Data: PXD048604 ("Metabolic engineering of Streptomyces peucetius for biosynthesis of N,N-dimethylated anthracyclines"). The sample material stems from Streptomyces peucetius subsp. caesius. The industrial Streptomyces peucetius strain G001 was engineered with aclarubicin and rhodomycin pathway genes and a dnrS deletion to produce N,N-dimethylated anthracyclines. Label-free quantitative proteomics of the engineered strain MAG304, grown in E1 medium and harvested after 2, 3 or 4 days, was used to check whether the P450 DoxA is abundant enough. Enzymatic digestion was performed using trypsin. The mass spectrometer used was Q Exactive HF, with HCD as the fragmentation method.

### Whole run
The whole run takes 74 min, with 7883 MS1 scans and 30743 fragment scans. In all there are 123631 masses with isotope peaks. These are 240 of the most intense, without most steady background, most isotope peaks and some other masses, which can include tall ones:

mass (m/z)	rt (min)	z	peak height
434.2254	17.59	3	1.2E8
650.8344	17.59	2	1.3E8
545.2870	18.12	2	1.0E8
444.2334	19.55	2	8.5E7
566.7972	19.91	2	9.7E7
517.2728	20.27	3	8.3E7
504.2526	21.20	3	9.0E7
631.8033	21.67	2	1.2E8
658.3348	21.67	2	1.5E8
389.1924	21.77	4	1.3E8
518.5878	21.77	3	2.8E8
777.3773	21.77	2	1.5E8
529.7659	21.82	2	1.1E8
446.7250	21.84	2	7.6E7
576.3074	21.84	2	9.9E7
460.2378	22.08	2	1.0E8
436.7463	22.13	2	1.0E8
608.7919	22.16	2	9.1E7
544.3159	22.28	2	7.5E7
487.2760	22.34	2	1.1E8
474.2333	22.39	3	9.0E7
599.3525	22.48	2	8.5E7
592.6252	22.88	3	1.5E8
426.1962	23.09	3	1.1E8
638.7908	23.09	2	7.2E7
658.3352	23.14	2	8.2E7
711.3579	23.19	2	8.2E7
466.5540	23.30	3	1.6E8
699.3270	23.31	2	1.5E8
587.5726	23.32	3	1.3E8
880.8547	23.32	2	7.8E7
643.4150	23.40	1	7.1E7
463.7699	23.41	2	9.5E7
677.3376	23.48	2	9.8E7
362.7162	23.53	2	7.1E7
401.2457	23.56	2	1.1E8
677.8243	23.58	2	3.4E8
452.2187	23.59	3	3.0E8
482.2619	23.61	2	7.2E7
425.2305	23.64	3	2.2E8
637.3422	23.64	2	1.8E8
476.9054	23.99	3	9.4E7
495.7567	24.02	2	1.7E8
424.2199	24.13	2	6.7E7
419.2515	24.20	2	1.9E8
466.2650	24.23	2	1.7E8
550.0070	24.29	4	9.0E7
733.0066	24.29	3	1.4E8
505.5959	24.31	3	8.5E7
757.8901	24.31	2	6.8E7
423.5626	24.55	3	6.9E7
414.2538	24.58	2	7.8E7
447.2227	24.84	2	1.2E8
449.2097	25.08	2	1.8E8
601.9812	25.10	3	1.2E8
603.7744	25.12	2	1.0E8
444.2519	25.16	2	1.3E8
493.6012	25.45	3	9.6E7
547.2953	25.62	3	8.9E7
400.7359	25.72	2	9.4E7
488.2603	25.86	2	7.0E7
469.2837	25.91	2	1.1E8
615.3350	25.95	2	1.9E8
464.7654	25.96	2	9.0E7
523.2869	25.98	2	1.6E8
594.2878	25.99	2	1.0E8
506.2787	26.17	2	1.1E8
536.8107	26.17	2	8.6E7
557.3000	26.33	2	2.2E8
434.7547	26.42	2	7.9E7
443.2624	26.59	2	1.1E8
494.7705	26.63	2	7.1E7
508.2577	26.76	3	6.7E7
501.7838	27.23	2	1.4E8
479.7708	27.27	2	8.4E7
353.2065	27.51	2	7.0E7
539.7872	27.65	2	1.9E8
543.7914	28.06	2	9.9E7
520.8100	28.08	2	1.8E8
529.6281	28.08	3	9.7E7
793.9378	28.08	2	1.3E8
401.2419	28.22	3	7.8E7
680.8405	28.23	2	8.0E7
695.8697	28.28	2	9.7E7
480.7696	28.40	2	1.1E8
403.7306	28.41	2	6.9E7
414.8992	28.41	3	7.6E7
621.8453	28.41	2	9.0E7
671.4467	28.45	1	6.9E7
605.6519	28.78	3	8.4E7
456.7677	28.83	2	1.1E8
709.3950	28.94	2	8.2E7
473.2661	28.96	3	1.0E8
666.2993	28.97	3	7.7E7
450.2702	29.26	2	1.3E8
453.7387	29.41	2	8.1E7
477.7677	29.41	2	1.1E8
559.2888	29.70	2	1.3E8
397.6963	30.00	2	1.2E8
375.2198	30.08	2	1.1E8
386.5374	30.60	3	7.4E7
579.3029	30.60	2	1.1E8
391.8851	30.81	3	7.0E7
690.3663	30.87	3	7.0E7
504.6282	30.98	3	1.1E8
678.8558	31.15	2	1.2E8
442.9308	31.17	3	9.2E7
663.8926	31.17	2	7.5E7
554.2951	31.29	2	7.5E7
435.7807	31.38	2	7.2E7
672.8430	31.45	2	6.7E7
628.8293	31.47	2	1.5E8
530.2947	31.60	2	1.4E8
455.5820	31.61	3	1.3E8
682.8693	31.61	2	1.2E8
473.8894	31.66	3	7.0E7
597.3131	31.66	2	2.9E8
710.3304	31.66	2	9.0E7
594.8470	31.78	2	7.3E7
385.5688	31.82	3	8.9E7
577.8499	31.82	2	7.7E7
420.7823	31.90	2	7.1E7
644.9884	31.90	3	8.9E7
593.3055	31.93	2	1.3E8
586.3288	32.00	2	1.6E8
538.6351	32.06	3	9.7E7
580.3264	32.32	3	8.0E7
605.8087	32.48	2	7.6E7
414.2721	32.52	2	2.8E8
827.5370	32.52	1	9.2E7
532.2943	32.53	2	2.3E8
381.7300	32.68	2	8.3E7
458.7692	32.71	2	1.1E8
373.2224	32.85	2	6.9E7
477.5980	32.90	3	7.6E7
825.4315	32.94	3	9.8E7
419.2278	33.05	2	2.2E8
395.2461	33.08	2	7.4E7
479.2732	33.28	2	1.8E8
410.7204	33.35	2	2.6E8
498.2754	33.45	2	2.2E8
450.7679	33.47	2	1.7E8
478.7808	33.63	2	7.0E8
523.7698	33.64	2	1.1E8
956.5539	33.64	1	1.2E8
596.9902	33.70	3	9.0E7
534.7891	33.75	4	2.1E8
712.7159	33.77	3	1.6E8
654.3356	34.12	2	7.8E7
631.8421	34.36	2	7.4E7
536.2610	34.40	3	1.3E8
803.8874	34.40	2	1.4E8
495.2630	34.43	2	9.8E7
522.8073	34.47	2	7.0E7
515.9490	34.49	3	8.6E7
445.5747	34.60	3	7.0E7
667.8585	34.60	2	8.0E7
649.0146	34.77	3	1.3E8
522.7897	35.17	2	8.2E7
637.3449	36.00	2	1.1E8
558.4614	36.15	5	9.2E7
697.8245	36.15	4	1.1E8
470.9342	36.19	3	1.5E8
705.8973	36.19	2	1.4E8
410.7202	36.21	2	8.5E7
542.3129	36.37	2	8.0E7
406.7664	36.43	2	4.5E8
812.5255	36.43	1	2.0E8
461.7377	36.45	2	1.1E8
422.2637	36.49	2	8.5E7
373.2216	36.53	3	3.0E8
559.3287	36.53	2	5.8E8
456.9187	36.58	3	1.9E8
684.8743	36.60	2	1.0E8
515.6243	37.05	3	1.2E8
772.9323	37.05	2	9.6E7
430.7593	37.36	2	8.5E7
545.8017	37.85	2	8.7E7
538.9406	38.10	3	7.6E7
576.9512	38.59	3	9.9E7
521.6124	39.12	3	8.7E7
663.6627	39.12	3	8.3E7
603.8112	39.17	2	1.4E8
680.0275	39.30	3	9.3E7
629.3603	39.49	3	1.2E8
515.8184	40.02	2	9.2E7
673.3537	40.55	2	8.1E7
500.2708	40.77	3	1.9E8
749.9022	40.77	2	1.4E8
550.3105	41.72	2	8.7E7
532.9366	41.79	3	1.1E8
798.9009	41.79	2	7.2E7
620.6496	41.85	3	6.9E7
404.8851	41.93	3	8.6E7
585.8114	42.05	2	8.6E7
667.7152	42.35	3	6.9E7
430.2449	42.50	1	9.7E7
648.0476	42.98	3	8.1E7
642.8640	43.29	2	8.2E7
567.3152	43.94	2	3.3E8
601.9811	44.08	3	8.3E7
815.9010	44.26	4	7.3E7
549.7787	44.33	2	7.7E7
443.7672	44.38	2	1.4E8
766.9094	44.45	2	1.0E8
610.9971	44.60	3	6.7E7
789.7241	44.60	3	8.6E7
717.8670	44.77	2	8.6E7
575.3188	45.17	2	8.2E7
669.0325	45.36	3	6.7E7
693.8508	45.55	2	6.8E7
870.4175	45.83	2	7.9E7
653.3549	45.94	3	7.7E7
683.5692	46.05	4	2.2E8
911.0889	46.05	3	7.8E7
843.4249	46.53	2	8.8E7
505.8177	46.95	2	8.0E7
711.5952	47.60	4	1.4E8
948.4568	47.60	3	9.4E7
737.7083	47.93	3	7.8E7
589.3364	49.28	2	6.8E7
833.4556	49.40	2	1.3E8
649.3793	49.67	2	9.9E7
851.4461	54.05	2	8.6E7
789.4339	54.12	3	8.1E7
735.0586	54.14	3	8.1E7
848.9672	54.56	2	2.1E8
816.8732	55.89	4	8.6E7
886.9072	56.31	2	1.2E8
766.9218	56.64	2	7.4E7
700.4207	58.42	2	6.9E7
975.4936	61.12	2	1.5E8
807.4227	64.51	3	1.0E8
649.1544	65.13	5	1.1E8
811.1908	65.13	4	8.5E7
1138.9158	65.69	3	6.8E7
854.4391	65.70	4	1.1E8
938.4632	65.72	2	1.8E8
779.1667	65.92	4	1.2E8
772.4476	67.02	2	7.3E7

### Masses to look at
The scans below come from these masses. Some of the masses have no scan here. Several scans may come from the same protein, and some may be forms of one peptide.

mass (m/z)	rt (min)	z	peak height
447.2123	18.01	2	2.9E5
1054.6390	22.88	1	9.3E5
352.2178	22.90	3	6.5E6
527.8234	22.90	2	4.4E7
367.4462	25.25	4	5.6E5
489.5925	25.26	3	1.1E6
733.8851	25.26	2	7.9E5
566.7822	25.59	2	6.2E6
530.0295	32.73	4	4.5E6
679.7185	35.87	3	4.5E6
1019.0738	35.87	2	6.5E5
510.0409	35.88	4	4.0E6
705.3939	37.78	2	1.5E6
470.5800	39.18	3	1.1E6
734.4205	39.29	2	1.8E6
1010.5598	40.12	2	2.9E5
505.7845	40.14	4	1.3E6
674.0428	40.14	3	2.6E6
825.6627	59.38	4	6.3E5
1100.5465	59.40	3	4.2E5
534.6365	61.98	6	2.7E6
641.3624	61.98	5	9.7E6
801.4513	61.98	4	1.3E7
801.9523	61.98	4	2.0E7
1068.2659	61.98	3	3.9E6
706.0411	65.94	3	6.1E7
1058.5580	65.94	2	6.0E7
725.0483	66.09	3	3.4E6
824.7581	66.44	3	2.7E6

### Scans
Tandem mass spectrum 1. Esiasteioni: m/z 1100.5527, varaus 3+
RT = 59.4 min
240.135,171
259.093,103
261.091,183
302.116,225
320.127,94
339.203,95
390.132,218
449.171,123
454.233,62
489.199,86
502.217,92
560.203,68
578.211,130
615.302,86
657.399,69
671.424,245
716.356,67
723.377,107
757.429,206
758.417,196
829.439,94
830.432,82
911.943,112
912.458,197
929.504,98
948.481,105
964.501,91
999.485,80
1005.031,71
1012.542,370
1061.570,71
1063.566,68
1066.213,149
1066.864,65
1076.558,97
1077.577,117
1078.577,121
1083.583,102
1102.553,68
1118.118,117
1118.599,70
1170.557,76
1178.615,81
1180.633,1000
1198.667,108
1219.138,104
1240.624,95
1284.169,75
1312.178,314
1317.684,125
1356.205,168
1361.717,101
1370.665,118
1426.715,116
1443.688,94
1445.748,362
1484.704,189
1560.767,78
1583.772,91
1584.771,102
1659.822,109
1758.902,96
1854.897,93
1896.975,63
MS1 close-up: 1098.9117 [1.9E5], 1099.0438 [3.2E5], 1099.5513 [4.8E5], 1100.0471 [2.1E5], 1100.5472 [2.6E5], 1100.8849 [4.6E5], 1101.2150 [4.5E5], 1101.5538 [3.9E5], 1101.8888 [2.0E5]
What each peak is:
y6	657.40
y9 +PEE	1012.54
y10 +A	1083.58
y11 +P	1180.63
y12 +H	1317.68
y14 +GA	1445.75
y14++	723.38
y15 +D	1560.77
y16 +V	1659.82
y16++	830.43
y17 +V	1758.90
y18++ +H	948.48
y19++ +L	1005.03
y20++ +I	1061.57
y21++ +L	1118.12
y23++ +SD	1219.14
y25++ +GE	1312.18
y26++ +V	1361.72
b3 +STM	320.13
b4 +E	449.17
b5 +E	578.21
b17	1854.90
b3-H2O	302.12
b5-H2O	560.20
int(EE)	259.09
int(ME)	261.09
int(MEE)	390.13
int(MEEV)	489.20
Peptide call: STMEEVGESDLILHVVDGAHPAPEEQLAAVR, high

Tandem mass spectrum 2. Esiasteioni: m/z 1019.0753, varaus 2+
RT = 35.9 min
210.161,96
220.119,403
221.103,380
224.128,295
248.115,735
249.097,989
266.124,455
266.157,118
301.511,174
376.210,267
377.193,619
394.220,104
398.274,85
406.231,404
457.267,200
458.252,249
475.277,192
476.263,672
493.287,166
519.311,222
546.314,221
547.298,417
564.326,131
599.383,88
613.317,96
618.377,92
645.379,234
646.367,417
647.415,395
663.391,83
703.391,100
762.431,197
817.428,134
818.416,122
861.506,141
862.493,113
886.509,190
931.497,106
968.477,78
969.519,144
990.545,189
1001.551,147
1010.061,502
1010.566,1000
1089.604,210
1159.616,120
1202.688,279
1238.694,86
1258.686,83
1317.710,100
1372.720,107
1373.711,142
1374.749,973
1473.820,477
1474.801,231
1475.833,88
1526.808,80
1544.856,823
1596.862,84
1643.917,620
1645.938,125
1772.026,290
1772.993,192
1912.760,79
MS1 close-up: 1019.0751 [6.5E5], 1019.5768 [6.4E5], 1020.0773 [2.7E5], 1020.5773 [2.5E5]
What each peak is:
y4	406.23
y5 +I	519.31
y6 +K	647.42
y7 +D	762.43
y8 +V	861.51
y9 +E	990.55
y10 +V	1089.60
y11 +I	1202.69
y12 +D	1317.71
y13 +G	1374.75
y14 +V	1473.82
y15 +A	1544.86
y16 +V	1643.92
y17 +K	1772.03
y17++	886.51
b2 +QH	266.12
b3 +K	394.22
b4 +V	493.29
b5 +A	564.33
b6 +V	663.39
b2-H2O	248.12
b2-NH3	249.10
b3-H2O	376.21
b3-NH3	377.19
b4-H2O	475.28
b4-NH3	476.26
b5-H2O	546.31
b5-NH3	547.30
b6-H2O	645.38
b6-NH3	646.37
b7-NH3	703.39
b8-H2O	817.43
b8-NH3	818.42
b9-NH3	931.50
b11-NH3	1159.62
b12-NH3	1258.69
b13-H2O	1372.72
b13-NH3	1373.71
precursor-H2O++	1010.06
precursor-NH3++	1010.57
int(KVAV)	398.27
Peptide call: QHKVAVGDIVEVDKISTAK, high

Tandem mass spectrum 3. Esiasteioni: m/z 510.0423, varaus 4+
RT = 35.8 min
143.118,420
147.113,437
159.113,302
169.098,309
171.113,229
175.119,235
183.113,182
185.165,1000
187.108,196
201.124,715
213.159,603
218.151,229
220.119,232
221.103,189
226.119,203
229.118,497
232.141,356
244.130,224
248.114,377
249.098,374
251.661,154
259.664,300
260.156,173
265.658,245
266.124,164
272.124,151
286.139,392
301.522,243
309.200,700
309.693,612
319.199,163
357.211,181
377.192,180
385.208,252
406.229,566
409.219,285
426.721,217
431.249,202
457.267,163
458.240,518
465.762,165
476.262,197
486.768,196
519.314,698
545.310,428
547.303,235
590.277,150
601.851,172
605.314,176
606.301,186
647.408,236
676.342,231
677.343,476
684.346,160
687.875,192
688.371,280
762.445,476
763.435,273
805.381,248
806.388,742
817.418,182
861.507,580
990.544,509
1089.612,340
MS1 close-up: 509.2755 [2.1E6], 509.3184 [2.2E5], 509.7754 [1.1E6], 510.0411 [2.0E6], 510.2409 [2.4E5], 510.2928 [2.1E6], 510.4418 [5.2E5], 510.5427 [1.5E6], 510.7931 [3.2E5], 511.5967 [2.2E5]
The same neutral mass as scan 2, at another charge and at about the same time. Shared peaks include scan 2's b2, y4, y5, y6, y7, y8, y9 and y10.
What each peak is:
y1 +K	147.11
y2 +A	218.15
y3 +T	319.20
y4 +S	406.23
y5 +I	519.31
y5++	260.16
y6 +K	647.41
y7 +D	762.45
y8 +V	861.51
y8++	431.25
y9 +E	990.54
y10 +V	1089.61
y10++	545.31
y11++ +I	601.85
y13++ +GD	687.88
b2 +QH	266.12
y2-NH3	201.12
y9-H2O++	486.77
b2-H2O	248.11
b2-NH3	249.10
b3-NH3	377.19
b4-NH3	476.26
b5-NH3	547.30
b8-H2O	817.42
b8-H2O++	409.22
b9-H2O++	465.76
int(VA-CO)	143.12
int(VA)	171.11
int(IV-CO)	185.17
int(IV)	213.16
int(DI)	229.12
int(DK)	244.13
int(VGD)	272.12
int(GDI)	286.14
int(DKI)	357.21
int(VGDI)	385.21
y13++ iso1	688.37
Peptide call: QHKVAVGDIVEVDKISTAK, high

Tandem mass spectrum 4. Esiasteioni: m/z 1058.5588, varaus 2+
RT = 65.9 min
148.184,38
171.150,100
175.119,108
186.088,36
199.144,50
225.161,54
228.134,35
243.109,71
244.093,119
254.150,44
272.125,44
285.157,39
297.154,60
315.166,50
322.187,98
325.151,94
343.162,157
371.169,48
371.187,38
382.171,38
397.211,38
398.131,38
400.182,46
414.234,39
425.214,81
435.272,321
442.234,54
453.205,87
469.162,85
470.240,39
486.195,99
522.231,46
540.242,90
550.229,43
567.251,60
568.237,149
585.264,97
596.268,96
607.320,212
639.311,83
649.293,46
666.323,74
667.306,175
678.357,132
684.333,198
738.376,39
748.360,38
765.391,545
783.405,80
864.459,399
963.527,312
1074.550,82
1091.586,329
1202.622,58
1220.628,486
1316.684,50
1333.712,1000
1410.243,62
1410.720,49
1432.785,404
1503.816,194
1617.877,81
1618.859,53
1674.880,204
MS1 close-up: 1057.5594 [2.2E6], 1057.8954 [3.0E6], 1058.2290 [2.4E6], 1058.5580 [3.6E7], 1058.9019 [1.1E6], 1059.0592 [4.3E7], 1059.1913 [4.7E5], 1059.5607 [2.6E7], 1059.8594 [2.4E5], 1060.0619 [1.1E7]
What each peak is:
y1 +R	175.12
y2 +F	322.19
y3 +I	435.27
y5 +GD	607.32
y6 +A	678.36
y7 +S	765.39
y8 +V	864.46
y9 +V	963.53
y10 +Q	1091.59
y11 +E	1220.63
y12 +L	1333.71
y13 +V	1432.79
y14 +A	1503.82
y16 +GN	1674.88
b2 +VV	199.14
b5 +DGA	442.23
b8 +GNA	684.33
b9 +V	783.41
y7-NH3	748.36
y10-NH3	1074.55
y11-H2O	1202.62
y12-NH3	1316.68
b7-NH3	596.27
b8-H2O	666.32
b8-NH3	667.31
a2	171.15
a5	414.23
int(NA)	186.09
int(QV)	228.13
int(AGN)	243.11
int(DGA)	244.09
int(VDG)	272.13
int(NAV)	285.16
int(VSAG)	315.17
int(VDGA)	343.16
Peptide call: VVDGAGNAVLEQVVSAGDIFR, high

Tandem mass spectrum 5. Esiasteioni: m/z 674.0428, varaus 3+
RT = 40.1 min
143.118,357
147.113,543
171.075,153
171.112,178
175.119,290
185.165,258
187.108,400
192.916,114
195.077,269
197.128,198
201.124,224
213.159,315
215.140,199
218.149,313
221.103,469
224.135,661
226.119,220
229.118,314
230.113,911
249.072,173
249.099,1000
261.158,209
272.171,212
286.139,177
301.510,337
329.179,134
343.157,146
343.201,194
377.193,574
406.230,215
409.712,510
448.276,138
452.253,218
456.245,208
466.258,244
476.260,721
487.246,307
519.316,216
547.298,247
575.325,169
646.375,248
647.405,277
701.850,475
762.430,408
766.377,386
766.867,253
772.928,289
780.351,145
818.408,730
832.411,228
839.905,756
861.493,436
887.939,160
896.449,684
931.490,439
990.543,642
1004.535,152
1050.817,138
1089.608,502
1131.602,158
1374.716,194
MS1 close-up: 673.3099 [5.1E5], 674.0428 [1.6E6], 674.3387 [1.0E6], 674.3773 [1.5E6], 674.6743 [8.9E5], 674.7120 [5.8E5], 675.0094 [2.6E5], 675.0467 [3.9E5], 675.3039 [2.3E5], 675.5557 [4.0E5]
Compared with scan 2, the neutral mass is about 17.03 Da lighter. Recurring here: that scan's y4, y5, y6, y7, y8, y9 and y10. Shifted by that mass: scan 2's b2 to 249.10, b3 to 377.19, b4 to 476.26, b5 to 547.30, b6 to 646.38.
What each peak is:
y1 +K	147.11
y2 +A	218.15
y4 +ST	406.23
y5 +I	519.32
y6 +K	647.41
y7 +D	762.43
y8 +V	861.49
y9 +E	990.54
y10 +V	1089.61
y15++	772.93
b2 +[-17.0265]-QH	249.10
b3 +K	377.19
b4 +V	476.26
b5 +A	547.30
b6 +V	646.38
b8 +GD	818.41
b8++	409.71
b9 +I	931.49
b9++	466.26
y2-NH3	201.12
a2	221.10
int(VA-CO)	143.12
int(VA)	171.11
int(IV-CO)	185.17
int(IV)	213.16
int(DI)	229.12
int(GDI)	286.14
int(AVGD)	343.16
Peptide call: [-17.0265]-QHKVAVGDIVEVDKISTAK, high

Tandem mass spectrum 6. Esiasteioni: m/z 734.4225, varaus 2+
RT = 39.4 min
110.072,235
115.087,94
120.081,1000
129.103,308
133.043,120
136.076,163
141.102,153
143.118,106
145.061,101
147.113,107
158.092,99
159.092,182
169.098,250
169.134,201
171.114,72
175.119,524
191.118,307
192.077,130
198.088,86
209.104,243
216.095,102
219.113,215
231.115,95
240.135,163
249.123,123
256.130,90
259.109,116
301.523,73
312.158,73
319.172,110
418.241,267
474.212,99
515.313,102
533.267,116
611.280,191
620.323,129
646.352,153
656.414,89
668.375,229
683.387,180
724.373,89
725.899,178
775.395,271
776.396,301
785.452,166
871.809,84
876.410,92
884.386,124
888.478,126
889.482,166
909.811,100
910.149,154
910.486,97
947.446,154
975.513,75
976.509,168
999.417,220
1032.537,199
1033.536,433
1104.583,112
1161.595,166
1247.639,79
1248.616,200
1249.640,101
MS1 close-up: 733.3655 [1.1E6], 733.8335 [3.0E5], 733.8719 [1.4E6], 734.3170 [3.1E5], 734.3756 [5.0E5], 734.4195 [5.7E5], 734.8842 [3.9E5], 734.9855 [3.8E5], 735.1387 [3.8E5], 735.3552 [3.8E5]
What each peak is:
y1 +R	175.12
y6	656.41
y7 +E	785.45
b7	683.39
y1-NH3	158.09
precursor-NH3++	725.90
Peptide call: RALGGLDEPTLVAR, low
Probably co-isolated: FASGAGSIELDAATR [z=2] - b2 219.11, y4 418.24, y5 533.27, y6 646.35, y7 775.40, y8 888.48, y9 975.51, y10 1032.54

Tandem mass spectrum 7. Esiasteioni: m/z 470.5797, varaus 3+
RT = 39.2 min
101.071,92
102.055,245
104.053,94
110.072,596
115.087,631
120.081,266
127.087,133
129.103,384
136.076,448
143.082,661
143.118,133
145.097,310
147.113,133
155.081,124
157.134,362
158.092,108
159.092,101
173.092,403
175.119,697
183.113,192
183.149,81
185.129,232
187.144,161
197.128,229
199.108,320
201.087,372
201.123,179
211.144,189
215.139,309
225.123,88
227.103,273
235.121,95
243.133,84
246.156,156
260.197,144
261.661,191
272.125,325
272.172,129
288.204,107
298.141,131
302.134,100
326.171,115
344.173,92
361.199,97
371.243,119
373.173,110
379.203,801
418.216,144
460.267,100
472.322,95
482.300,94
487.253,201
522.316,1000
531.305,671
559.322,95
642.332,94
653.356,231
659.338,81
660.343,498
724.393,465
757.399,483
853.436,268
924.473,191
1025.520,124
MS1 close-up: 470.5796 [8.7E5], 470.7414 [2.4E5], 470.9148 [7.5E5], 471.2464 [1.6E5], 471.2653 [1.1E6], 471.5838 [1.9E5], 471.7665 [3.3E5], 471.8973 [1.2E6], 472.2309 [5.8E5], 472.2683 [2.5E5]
What each peak is:
y1 +R	175.12
y2 +L	288.20
y4 +PH	522.32
y4++	261.66
y5 +M	653.36
y6 +A	724.39
y7 +E	853.44
y8 +A	924.47
y9 +T	1025.52
b2 +AA	143.08
b3 +E	272.13
y1-NH3	158.09
y7-H2O++	418.22
a2	115.09
int(TAE)	302.13
int(TAEA)	373.17
Imm-E	102.06
Imm-M	104.05
Imm-H	110.07
Peptide call: AAELTAEAMPHLR, high
Protein: DUF47 family protein (OGH68_17005, A0ABY6IAN1)

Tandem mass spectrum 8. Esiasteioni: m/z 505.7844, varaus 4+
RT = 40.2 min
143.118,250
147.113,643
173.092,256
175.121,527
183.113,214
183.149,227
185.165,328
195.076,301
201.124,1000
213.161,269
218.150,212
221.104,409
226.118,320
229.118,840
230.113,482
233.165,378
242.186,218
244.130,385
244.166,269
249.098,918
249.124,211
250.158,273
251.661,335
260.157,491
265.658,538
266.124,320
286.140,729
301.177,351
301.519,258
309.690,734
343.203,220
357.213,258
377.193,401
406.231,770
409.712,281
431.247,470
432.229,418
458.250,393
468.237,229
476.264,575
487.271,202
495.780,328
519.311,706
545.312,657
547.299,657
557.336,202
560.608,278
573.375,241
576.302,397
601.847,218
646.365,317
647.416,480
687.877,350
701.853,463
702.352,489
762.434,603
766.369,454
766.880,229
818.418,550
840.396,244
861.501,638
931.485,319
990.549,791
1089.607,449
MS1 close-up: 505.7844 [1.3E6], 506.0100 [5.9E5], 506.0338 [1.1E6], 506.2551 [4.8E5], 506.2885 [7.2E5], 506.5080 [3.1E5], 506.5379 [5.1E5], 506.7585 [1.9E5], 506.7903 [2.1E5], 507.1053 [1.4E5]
The same neutral mass as scan 5, at another charge and at about the same time. The peaks in common include scan 5's y2, y4, y5, y6, y7, y8, y9 and y10.
What each peak is:
y1 +K	147.11
y2 +A	218.15
y4 +ST	406.23
y5 +I	519.31
y5++	260.16
y6 +K	647.42
y7 +D	762.43
y8 +V	861.50
y9 +E	990.55
y9++	495.78
y10 +V	1089.61
y10++	545.31
y11++ +I	601.85
y13++ +GD	687.88
b2 +[-17.0265]-QH	249.10
b3 +K	377.19
b4 +V	476.26
b5 +A	547.30
b6 +V	646.37
b8 +GD	818.42
b8++	409.71
b9 +I	931.49
y2-NH3	201.12
y9-NH3++	487.27
b4-H2O	458.25
a2	221.10
int(TA)	173.09
int(IV-CO)	185.17
int(IV)	213.16
int(DI)	229.12
int(KI)	242.19
int(DK)	244.13
int(GDI)	286.14
int(DKI)	357.21
Peptide call: [-17.0265]-QHKVAVGDIVEVDKISTAK, high

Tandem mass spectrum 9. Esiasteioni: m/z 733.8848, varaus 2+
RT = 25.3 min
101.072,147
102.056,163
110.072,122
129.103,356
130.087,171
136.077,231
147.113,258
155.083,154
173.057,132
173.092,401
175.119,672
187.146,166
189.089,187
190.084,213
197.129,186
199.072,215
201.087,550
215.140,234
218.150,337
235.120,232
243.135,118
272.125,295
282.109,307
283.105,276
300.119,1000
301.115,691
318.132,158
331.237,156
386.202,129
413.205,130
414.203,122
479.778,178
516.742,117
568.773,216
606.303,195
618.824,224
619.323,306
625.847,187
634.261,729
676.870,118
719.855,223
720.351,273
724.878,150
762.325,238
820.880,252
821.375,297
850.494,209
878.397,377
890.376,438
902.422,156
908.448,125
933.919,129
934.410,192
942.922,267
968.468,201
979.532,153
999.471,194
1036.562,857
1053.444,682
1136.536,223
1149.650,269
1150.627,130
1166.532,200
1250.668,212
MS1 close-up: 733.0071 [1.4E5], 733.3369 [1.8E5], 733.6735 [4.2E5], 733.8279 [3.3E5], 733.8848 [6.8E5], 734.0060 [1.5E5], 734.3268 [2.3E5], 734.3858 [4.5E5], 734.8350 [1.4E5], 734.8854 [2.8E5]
What each peak is:
y1 +K	147.11
y2 +A	218.15
y3 +L	331.24
y7	850.49
y8 +E	979.53
y9 +G	1036.56
y10 +L	1149.65
y11 +T	1250.67
y11++	625.85
b3 +DTT	318.13
b8	902.42
b9 +P	999.47
b10 +H	1136.54
b10++	568.77
y1-H2O	129.10
y1-NH3	130.09
b2-H2O	199.07
b3-H2O	300.12
b4-H2O	413.21
a2	189.09
precursor-H2O++	724.88
Imm-E	102.06
Imm-H	110.07
Peptide call: DTTLGEERPHLAK, high

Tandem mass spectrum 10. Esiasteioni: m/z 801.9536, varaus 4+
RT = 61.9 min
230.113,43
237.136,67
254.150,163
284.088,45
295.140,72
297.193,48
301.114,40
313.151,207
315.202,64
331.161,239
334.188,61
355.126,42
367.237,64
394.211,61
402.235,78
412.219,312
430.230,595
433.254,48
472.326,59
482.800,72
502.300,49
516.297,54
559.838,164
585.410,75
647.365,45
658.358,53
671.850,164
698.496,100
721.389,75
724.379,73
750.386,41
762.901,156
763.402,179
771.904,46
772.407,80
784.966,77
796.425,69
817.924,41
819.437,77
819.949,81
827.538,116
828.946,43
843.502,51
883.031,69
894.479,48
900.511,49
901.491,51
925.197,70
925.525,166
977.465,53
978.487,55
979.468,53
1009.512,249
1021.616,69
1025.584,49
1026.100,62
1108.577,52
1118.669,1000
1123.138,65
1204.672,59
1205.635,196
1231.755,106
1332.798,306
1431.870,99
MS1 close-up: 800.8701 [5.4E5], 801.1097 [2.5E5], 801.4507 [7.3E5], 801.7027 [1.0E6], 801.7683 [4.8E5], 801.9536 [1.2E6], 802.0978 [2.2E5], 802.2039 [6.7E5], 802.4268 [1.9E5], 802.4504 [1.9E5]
What each peak is:
y4	472.33
y5 +L	585.41
y6 +L	698.50
y7 +E	827.54
y8++ +H	482.80
y9 +G	1021.62
y10 +P	1118.67
y10++	559.84
y11 +L	1231.76
y12 +T	1332.80
y13 +V	1431.87
y14++ +H	784.97
y16++ +PV	883.03
y19++ +GID	1025.58
y26+++	925.20
b3 +DSK	331.16
b4 +V	430.23
b16++	817.92
y9-H2O++	502.30
b3-H2O	313.15
b4-H2O	412.22
a4	402.24
int(VH)	237.14
int(VPG)	254.15
int(SKV-H2O)	297.19
int(SKV)	315.20
int(PVH)	334.19
int(PGVL)	367.24
int(PVHV)	433.25
y26+++ iso1	925.53
Peptide call: DSKVPGVLYGHGIDPVHVTLPGHELLLALR as its M+2 isotope, high

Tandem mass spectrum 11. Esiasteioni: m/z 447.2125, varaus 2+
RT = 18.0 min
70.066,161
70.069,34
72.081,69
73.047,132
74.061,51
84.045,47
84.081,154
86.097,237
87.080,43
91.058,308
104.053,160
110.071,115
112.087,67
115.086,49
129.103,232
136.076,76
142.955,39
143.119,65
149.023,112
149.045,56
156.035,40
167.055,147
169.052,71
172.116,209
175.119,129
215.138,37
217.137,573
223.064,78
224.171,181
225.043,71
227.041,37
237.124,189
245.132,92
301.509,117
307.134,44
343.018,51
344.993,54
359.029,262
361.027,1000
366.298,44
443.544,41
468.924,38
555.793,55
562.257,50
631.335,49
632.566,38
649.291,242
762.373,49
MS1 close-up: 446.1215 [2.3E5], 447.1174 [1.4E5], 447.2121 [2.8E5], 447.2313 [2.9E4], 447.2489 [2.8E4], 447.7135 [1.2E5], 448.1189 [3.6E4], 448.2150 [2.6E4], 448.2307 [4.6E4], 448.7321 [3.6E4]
What each peak is:
y1 +R	175.12
y6	562.26
y7 +S	649.29
y8 +I	762.37
b2 +MI	245.13
a2	217.14
Imm-T	74.06
Imm-L/I	86.10
Imm-M	104.05
Imm-R-NH3	112.09
Peptide call: MISDGTGGR, high

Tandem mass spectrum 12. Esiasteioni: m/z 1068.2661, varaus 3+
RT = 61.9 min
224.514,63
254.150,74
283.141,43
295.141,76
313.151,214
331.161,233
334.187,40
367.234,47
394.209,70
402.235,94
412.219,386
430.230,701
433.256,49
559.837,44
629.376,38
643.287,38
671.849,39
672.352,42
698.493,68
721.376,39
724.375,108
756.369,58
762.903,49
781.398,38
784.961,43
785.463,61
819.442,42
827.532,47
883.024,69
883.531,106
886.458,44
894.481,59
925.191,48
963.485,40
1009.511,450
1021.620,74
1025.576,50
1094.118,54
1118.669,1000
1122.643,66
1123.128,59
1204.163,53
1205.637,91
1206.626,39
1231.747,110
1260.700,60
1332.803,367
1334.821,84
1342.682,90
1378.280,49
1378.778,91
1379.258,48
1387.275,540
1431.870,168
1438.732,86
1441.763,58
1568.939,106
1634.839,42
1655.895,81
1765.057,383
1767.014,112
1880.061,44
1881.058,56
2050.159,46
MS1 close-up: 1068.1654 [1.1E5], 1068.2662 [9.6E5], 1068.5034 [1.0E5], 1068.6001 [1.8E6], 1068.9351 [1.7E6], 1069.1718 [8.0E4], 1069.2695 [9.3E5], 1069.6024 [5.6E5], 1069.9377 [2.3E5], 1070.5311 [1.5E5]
What each peak is:
y6	698.49
y7 +E	827.53
y9 +GH	1021.62
y10 +P	1118.67
y10++	559.84
y11 +L	1231.75
y12 +T	1332.80
y13 +V	1431.87
y14 +H	1568.94
y14++	784.96
y16 +PV	1765.06
y16++	883.02
y17 +D	1880.06
y19 +GI	2050.16
y19++	1025.58
y20++ +H	1094.12
y21++ +G	1122.64
y22++ +Y	1204.16
y23++ +L	1260.70
y26++ +PGV	1387.28
b3 +DSK	331.16
b4 +V	430.23
b14	1438.73
b16 +PV	1634.84
b17++ +H	886.46
y26-H2O++	1378.28
y26-NH3++	1378.78
b3-H2O	313.15
b4-H2O	412.22
a4	402.24
int(VPG)	254.15
int(PVH)	334.19
int(PGVL)	367.23
int(PVHV)	433.26
y14++ iso1	785.46
y16++ iso1	883.53
y17 iso1	1881.06
Peptide call: DSKVPGVLYGHGIDPVHVTLPGHELLLALR, high

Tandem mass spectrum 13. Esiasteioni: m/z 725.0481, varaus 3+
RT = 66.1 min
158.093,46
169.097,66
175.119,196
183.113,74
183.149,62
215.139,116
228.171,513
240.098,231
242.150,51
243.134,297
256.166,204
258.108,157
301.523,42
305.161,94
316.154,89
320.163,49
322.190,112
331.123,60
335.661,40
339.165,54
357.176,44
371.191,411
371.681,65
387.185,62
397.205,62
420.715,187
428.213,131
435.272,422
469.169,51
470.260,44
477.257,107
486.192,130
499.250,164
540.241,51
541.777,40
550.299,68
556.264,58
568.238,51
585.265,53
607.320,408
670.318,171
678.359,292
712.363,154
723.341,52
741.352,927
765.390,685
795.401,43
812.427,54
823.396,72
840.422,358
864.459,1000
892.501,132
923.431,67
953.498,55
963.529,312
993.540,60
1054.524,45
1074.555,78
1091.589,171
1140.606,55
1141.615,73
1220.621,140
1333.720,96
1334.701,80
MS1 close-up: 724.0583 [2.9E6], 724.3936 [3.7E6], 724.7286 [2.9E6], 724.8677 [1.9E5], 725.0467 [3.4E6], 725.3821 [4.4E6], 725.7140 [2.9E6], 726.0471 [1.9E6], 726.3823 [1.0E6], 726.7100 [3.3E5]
Compared with scan 4, the neutral mass is about 57.02 Da heavier. Recurring here: that scan's y5, y6, y7, y8, y9, y10, y11 and y12. Moved by the same mass: that scan's b2 to 256.17, b5 to 499.25, b8 to 741.35, b9 to 840.42.
What each peak is:
y1 +R	175.12
y2 +F	322.19
y3 +I	435.27
y4 +D	550.30
y5 +G	607.32
y6 +A	678.36
y7 +S	765.39
y8 +V	864.46
y9 +V	963.53
y10 +Q	1091.59
y11 +E	1220.62
y12 +L	1333.72
b2 +[+57.0215]-VV	256.17
b3 +D	371.19
b4 +G	428.21
b5 +A	499.25
b7 +GN	670.32
b8 +A	741.35
b9 +V	840.42
b10 +L	953.50
y1-NH3	158.09
y2-NH3	305.16
y10-NH3	1074.56
b8-H2O	723.34
b9-NH3	823.40
a2	228.17
a9	812.43
int(LE-CO)	215.14
int(EQ-H2O)	240.10
int(LE)	243.13
int(EQ)	258.11
int(SAGD)	331.12
int(EQV-H2O)	339.17
int(EQV)	357.18
int(VLEQ)	470.26
Peptide call: [+57.0215]-VVDGAGNAVLEQVVSAGDIFR, medium

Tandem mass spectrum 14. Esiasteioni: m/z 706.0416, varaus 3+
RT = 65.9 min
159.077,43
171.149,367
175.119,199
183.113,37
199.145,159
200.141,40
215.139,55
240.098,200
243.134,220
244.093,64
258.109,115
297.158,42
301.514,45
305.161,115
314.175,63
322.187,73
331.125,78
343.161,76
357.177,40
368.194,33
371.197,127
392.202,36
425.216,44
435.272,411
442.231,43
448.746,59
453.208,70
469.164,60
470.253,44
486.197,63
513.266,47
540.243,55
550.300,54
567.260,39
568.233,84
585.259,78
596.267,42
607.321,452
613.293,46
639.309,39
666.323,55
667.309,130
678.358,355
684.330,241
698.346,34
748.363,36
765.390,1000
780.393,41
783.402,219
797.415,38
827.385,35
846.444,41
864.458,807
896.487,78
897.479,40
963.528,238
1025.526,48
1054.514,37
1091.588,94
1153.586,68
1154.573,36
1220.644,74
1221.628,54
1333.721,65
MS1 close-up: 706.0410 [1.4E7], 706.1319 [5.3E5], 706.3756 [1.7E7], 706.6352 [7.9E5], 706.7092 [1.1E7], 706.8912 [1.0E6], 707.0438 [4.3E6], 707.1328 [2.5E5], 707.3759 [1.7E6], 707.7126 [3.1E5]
Same neutral mass as scan 4, in a different charge state and at about the same time. The peaks in common include that scan's y3, y5, y6, y7, y8, y9, y10 and y12.
What each peak is:
y1 +R	175.12
y2 +F	322.19
y3 +I	435.27
y4 +D	550.30
y5 +G	607.32
y6 +A	678.36
y7 +S	765.39
y8 +V	864.46
y9 +V	963.53
y10 +Q	1091.59
y12 +LE	1333.72
b2 +VV	199.15
b3 +D	314.18
b4 +G	371.20
b5 +A	442.23
b7 +GN	613.29
b8 +A	684.33
b9 +V	783.40
b10 +L	896.49
b11 +E	1025.53
b12 +Q	1153.59
y2-NH3	305.16
y7-NH3	748.36
y8-H2O	846.44
b7-NH3	596.27
b8-H2O	666.32
b8-NH3	667.31
a2	171.15
int(SA)	159.08
int(LE-CO)	215.14
int(EQ-H2O)	240.10
int(LE)	243.13
int(DGA)	244.09
int(EQ)	258.11
int(SAGD)	331.13
int(VDGA)	343.16
int(EQV)	357.18
Peptide call: VVDGAGNAVLEQVVSAGDIFR, high

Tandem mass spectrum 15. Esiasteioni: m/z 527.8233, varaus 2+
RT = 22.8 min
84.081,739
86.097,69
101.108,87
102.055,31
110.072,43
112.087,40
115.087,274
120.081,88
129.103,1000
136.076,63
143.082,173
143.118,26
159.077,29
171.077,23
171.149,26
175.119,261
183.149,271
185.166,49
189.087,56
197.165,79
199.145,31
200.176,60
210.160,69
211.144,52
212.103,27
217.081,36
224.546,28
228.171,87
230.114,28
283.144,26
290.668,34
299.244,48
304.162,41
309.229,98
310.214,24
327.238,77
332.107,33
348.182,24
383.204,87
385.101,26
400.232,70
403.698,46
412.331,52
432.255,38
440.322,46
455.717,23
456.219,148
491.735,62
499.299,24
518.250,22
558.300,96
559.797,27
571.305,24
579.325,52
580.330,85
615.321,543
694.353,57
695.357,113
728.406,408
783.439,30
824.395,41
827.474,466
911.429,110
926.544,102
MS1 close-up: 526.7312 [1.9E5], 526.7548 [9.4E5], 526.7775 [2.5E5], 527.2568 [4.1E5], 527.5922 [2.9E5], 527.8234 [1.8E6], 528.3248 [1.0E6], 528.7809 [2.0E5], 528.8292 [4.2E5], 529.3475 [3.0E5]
What each peak is:
y1 +R	175.12
y4 +PGA	400.23
y6 +GT	558.30
y7 +G	615.32
y8 +L	728.41
y9 +V	827.47
y10 +V	926.54
b2 +KV	228.17
b3 +V	327.24
b4 +L	440.32
y4-NH3	383.20
b2-H2O	210.16
b2-NH3	211.14
b3-H2O	309.23
b3-NH3	310.21
b10-NH3++	432.26
a1	101.11
a2	200.18
a3	299.24
a4	412.33
Imm-K-NH3	84.08
Imm-L/I	86.10
Imm-R-NH3	112.09
Peptide call: KVVLGGTPGAR, high

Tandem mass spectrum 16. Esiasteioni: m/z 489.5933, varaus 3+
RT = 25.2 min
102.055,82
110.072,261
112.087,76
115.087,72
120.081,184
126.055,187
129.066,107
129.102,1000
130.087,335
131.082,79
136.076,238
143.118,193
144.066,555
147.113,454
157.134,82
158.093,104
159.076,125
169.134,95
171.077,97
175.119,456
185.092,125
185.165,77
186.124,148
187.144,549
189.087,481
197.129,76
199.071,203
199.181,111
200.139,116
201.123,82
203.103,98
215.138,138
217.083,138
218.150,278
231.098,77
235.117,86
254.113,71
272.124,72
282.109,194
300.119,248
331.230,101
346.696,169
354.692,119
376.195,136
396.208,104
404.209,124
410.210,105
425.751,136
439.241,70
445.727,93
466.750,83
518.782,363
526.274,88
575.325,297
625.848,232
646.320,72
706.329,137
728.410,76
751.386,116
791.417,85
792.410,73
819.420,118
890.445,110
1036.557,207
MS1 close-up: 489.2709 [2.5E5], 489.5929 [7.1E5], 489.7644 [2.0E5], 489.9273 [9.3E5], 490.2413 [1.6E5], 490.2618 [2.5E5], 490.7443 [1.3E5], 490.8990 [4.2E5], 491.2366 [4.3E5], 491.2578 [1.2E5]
Same neutral mass as scan 9, at another charge and at about the same time. Shared peaks include scan 9's y1, y2, y9 and y11++.
What each peak is:
y1 +K	147.11
y2 +A	218.15
y7++	425.75
y9 +GE	1036.56
y9++	518.78
y10++ +L	575.33
y11++ +T	625.85
b2 +DT	217.08
y1-H2O	129.10
y1-NH3	130.09
y2-H2O	200.14
y2-NH3	201.12
b2-H2O	199.07
b3-H2O	300.12
a2	189.09
Imm-E	102.06
Imm-H	110.07
Imm-R-NH3	112.09
Peptide call: DTTLGEERPHLAK, high

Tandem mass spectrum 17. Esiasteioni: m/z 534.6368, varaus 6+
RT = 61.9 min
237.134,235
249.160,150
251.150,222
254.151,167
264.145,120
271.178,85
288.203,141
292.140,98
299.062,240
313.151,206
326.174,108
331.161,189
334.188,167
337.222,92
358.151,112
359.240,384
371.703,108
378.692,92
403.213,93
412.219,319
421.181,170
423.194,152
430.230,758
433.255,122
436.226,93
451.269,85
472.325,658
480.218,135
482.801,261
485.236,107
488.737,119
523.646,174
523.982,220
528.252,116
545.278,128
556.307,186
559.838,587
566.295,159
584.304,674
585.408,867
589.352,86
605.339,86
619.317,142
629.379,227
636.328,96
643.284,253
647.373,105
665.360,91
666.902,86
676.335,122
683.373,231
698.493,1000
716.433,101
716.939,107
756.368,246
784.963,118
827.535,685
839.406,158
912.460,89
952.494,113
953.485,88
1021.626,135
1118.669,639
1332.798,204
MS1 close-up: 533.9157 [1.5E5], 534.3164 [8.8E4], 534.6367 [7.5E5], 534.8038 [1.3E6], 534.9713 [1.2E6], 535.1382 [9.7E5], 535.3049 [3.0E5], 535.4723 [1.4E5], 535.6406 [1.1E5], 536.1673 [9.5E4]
The same neutral mass as scan 12, at another charge and at about the same time. The peaks in common include that scan's b3, b4, y6, y7, y10, y10++, y12 and y14++.
What each peak is:
y2 +LR	288.20
y3 +A	359.24
y4 +L	472.33
y5 +L	585.41
y6 +L	698.49
y7 +E	827.54
y8++ +H	482.80
y10 +PG	1118.67
y10++	559.84
y12 +TL	1332.80
y12++	666.90
y13++ +V	716.43
y14++ +H	784.96
y14+++	523.65
b3 +DSK	331.16
b4 +V	430.23
b5++ +P	264.15
b6 +G	584.30
b7 +V	683.37
y2-NH3	271.18
b3-H2O	313.15
b4-H2O	412.22
b6-H2O	566.30
b7-H2O	665.36
a6	556.31
int(VH)	237.13
int(VPG)	254.15
int(PGH)	292.14
int(IDP)	326.17
int(PVH)	334.19
int(YGH)	358.15
int(PGHE)	421.18
int(PVHV)	433.26
int(HVTL)	451.27
y14+++ iso1	523.98
y13++ iso1	716.94
Peptide call: DSKVPGVLYGHGIDPVHVTLPGHELLLALR, high

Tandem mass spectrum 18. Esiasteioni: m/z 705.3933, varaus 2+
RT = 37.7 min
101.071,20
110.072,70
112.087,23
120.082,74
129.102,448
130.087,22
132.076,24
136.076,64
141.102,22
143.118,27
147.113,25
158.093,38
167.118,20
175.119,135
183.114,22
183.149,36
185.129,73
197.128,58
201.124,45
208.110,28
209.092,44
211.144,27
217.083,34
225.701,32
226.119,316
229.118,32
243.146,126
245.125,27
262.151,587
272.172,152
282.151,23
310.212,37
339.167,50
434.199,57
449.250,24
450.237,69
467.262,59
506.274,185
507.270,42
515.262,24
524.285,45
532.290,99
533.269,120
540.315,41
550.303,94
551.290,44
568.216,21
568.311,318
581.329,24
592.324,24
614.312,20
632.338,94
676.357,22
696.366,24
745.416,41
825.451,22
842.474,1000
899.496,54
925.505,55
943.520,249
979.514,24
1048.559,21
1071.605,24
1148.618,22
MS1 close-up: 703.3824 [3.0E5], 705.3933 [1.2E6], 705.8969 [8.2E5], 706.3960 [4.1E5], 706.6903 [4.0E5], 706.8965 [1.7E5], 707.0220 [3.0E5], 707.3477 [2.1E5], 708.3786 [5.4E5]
What each peak is:
y1 +R	175.12
y2 +S	262.15
y4 +GD	434.20
y5 +V	533.27
y6 +V	632.34
y7 +I	745.42
y8 +P	842.47
y9 +T	943.52
y10 +K	1071.61
b3 +[-17.0265]-QIN	339.17
b4 +K	467.26
b5 +T	568.31
y1-NH3	158.09
y2-NH3	245.13
y5-H2O	515.26
y8-NH3	825.45
y9-H2O	925.51
b4-H2O	449.25
b4-NH3	450.24
b5-H2O	550.30
a2	197.13
a5	540.32
int(PI-CO)	183.15
int(PI)	211.14
int(NK)	243.15
int(PIV)	310.21
int(PIVVGD)	581.33
Imm-Q	101.07
Imm-R-NH3	112.09
Peptide call: [-17.0265]-QINKTPIVVGDSR, high

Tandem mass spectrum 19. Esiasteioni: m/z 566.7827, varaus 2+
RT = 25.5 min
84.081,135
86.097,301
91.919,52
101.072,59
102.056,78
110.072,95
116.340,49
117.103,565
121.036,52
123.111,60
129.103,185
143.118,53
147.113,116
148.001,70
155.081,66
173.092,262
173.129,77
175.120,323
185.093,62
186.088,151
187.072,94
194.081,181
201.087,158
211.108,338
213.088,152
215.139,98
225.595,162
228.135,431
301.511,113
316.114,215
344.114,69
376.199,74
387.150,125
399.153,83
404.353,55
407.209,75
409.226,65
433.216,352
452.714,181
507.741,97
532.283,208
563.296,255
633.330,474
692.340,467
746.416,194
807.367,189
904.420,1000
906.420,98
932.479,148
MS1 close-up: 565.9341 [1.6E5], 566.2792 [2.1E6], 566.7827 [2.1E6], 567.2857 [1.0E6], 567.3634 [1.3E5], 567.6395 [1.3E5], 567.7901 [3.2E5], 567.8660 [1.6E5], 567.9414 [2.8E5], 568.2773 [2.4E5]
What each peak is:
y1 +R	175.12
y5	433.22
y6 +V	532.28
y7 +T	633.33
y8 +L	746.42
y9++ +A	409.23
y10 +D	932.48
b2 +AE	201.09
b3 +D	316.11
b4 +A	387.15
a2	173.09
Imm-L/I	86.10
Imm-E	102.06
Peptide call: AEDALTVGGSGR, high

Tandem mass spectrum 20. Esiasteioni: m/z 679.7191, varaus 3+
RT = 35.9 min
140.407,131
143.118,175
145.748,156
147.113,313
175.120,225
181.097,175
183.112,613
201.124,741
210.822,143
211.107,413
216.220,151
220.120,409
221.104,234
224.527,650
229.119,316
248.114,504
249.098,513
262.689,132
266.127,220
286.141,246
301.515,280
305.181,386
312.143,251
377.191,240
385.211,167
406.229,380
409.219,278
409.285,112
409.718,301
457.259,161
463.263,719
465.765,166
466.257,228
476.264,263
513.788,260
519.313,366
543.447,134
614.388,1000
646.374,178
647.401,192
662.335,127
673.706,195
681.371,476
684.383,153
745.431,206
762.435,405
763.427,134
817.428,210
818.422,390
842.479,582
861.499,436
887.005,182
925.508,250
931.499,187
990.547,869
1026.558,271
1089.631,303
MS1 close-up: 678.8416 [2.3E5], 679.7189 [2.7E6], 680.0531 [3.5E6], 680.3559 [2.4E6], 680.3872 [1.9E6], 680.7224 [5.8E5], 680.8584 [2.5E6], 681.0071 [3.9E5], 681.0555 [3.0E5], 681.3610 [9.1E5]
Same neutral mass as scan 2, in a different charge state and at about the same time. Recurring here: scan 2's b2, y4, y5, y6, y7, y8 and y9.
What each peak is:
y1 +K	147.11
y4 +STA	406.23
y5 +I	519.31
y6 +K	647.40
y7 +D	762.44
y8 +V	861.50
y9 +E	990.55
y10 +V	1089.63
b2 +QH	266.13
y2-NH3	201.12
b2-H2O	248.11
b2-NH3	249.10
b3-NH3	377.19
b4-NH3	476.26
b6-NH3	646.37
b8-H2O	817.43
b8-NH3	818.42
b8-H2O++	409.22
b8-NH3++	409.72
b9-NH3	931.50
b9-H2O++	465.77
b9-NH3++	466.26
precursor-H2O+++	673.71
int(DI)	229.12
int(GDI)	286.14
Peptide call: QHKVAVGDIVEVDKISTAK, high

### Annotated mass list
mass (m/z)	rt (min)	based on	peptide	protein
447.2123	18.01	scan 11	MISDGTGGR	-
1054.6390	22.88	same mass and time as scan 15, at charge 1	KVVLGGTPGAR	-
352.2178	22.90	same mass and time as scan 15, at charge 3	KVVLGGTPGAR	-
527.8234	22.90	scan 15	KVVLGGTPGAR	-
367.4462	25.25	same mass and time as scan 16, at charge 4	DTTLGEERPHLAK	-
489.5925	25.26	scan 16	DTTLGEERPHLAK	-
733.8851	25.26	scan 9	DTTLGEERPHLAK	-
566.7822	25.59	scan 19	AEDALTVGGSGR	-
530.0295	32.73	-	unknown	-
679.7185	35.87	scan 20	QHKVAVGDIVEVDKISTAK	-
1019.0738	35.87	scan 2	QHKVAVGDIVEVDKISTAK	-
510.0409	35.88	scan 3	QHKVAVGDIVEVDKISTAK	-
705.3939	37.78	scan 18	[-17.0265]-QINKTPIVVGDSR	-
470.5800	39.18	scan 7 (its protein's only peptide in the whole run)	AAELTAEAMPHLR	DUF47 family protein (A0ABY6IAN1) (rests on one peptide)
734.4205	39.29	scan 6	RALGGLDEPTLVAR (uncertain)	-
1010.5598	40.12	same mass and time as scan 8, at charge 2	[-17.0265]-QHKVAVGDIVEVDKISTAK	-
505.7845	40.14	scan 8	[-17.0265]-QHKVAVGDIVEVDKISTAK	-
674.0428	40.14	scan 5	[-17.0265]-QHKVAVGDIVEVDKISTAK	-
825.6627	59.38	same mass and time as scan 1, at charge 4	STMEEVGESDLILHVVDGAHPAPEEQLAAVR	-
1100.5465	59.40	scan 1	STMEEVGESDLILHVVDGAHPAPEEQLAAVR	-
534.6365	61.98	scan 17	DSKVPGVLYGHGIDPVHVTLPGHELLLALR	-
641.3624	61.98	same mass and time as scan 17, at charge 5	DSKVPGVLYGHGIDPVHVTLPGHELLLALR	-
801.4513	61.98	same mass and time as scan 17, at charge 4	DSKVPGVLYGHGIDPVHVTLPGHELLLALR	-
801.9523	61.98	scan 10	DSKVPGVLYGHGIDPVHVTLPGHELLLALR as its M+2 isotope	-
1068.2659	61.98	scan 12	DSKVPGVLYGHGIDPVHVTLPGHELLLALR	-
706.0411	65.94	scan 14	VVDGAGNAVLEQVVSAGDIFR	-
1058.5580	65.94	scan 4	VVDGAGNAVLEQVVSAGDIFR	-
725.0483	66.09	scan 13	[+57.0215]-VVDGAGNAVLEQVVSAGDIFR (uncertain)	-
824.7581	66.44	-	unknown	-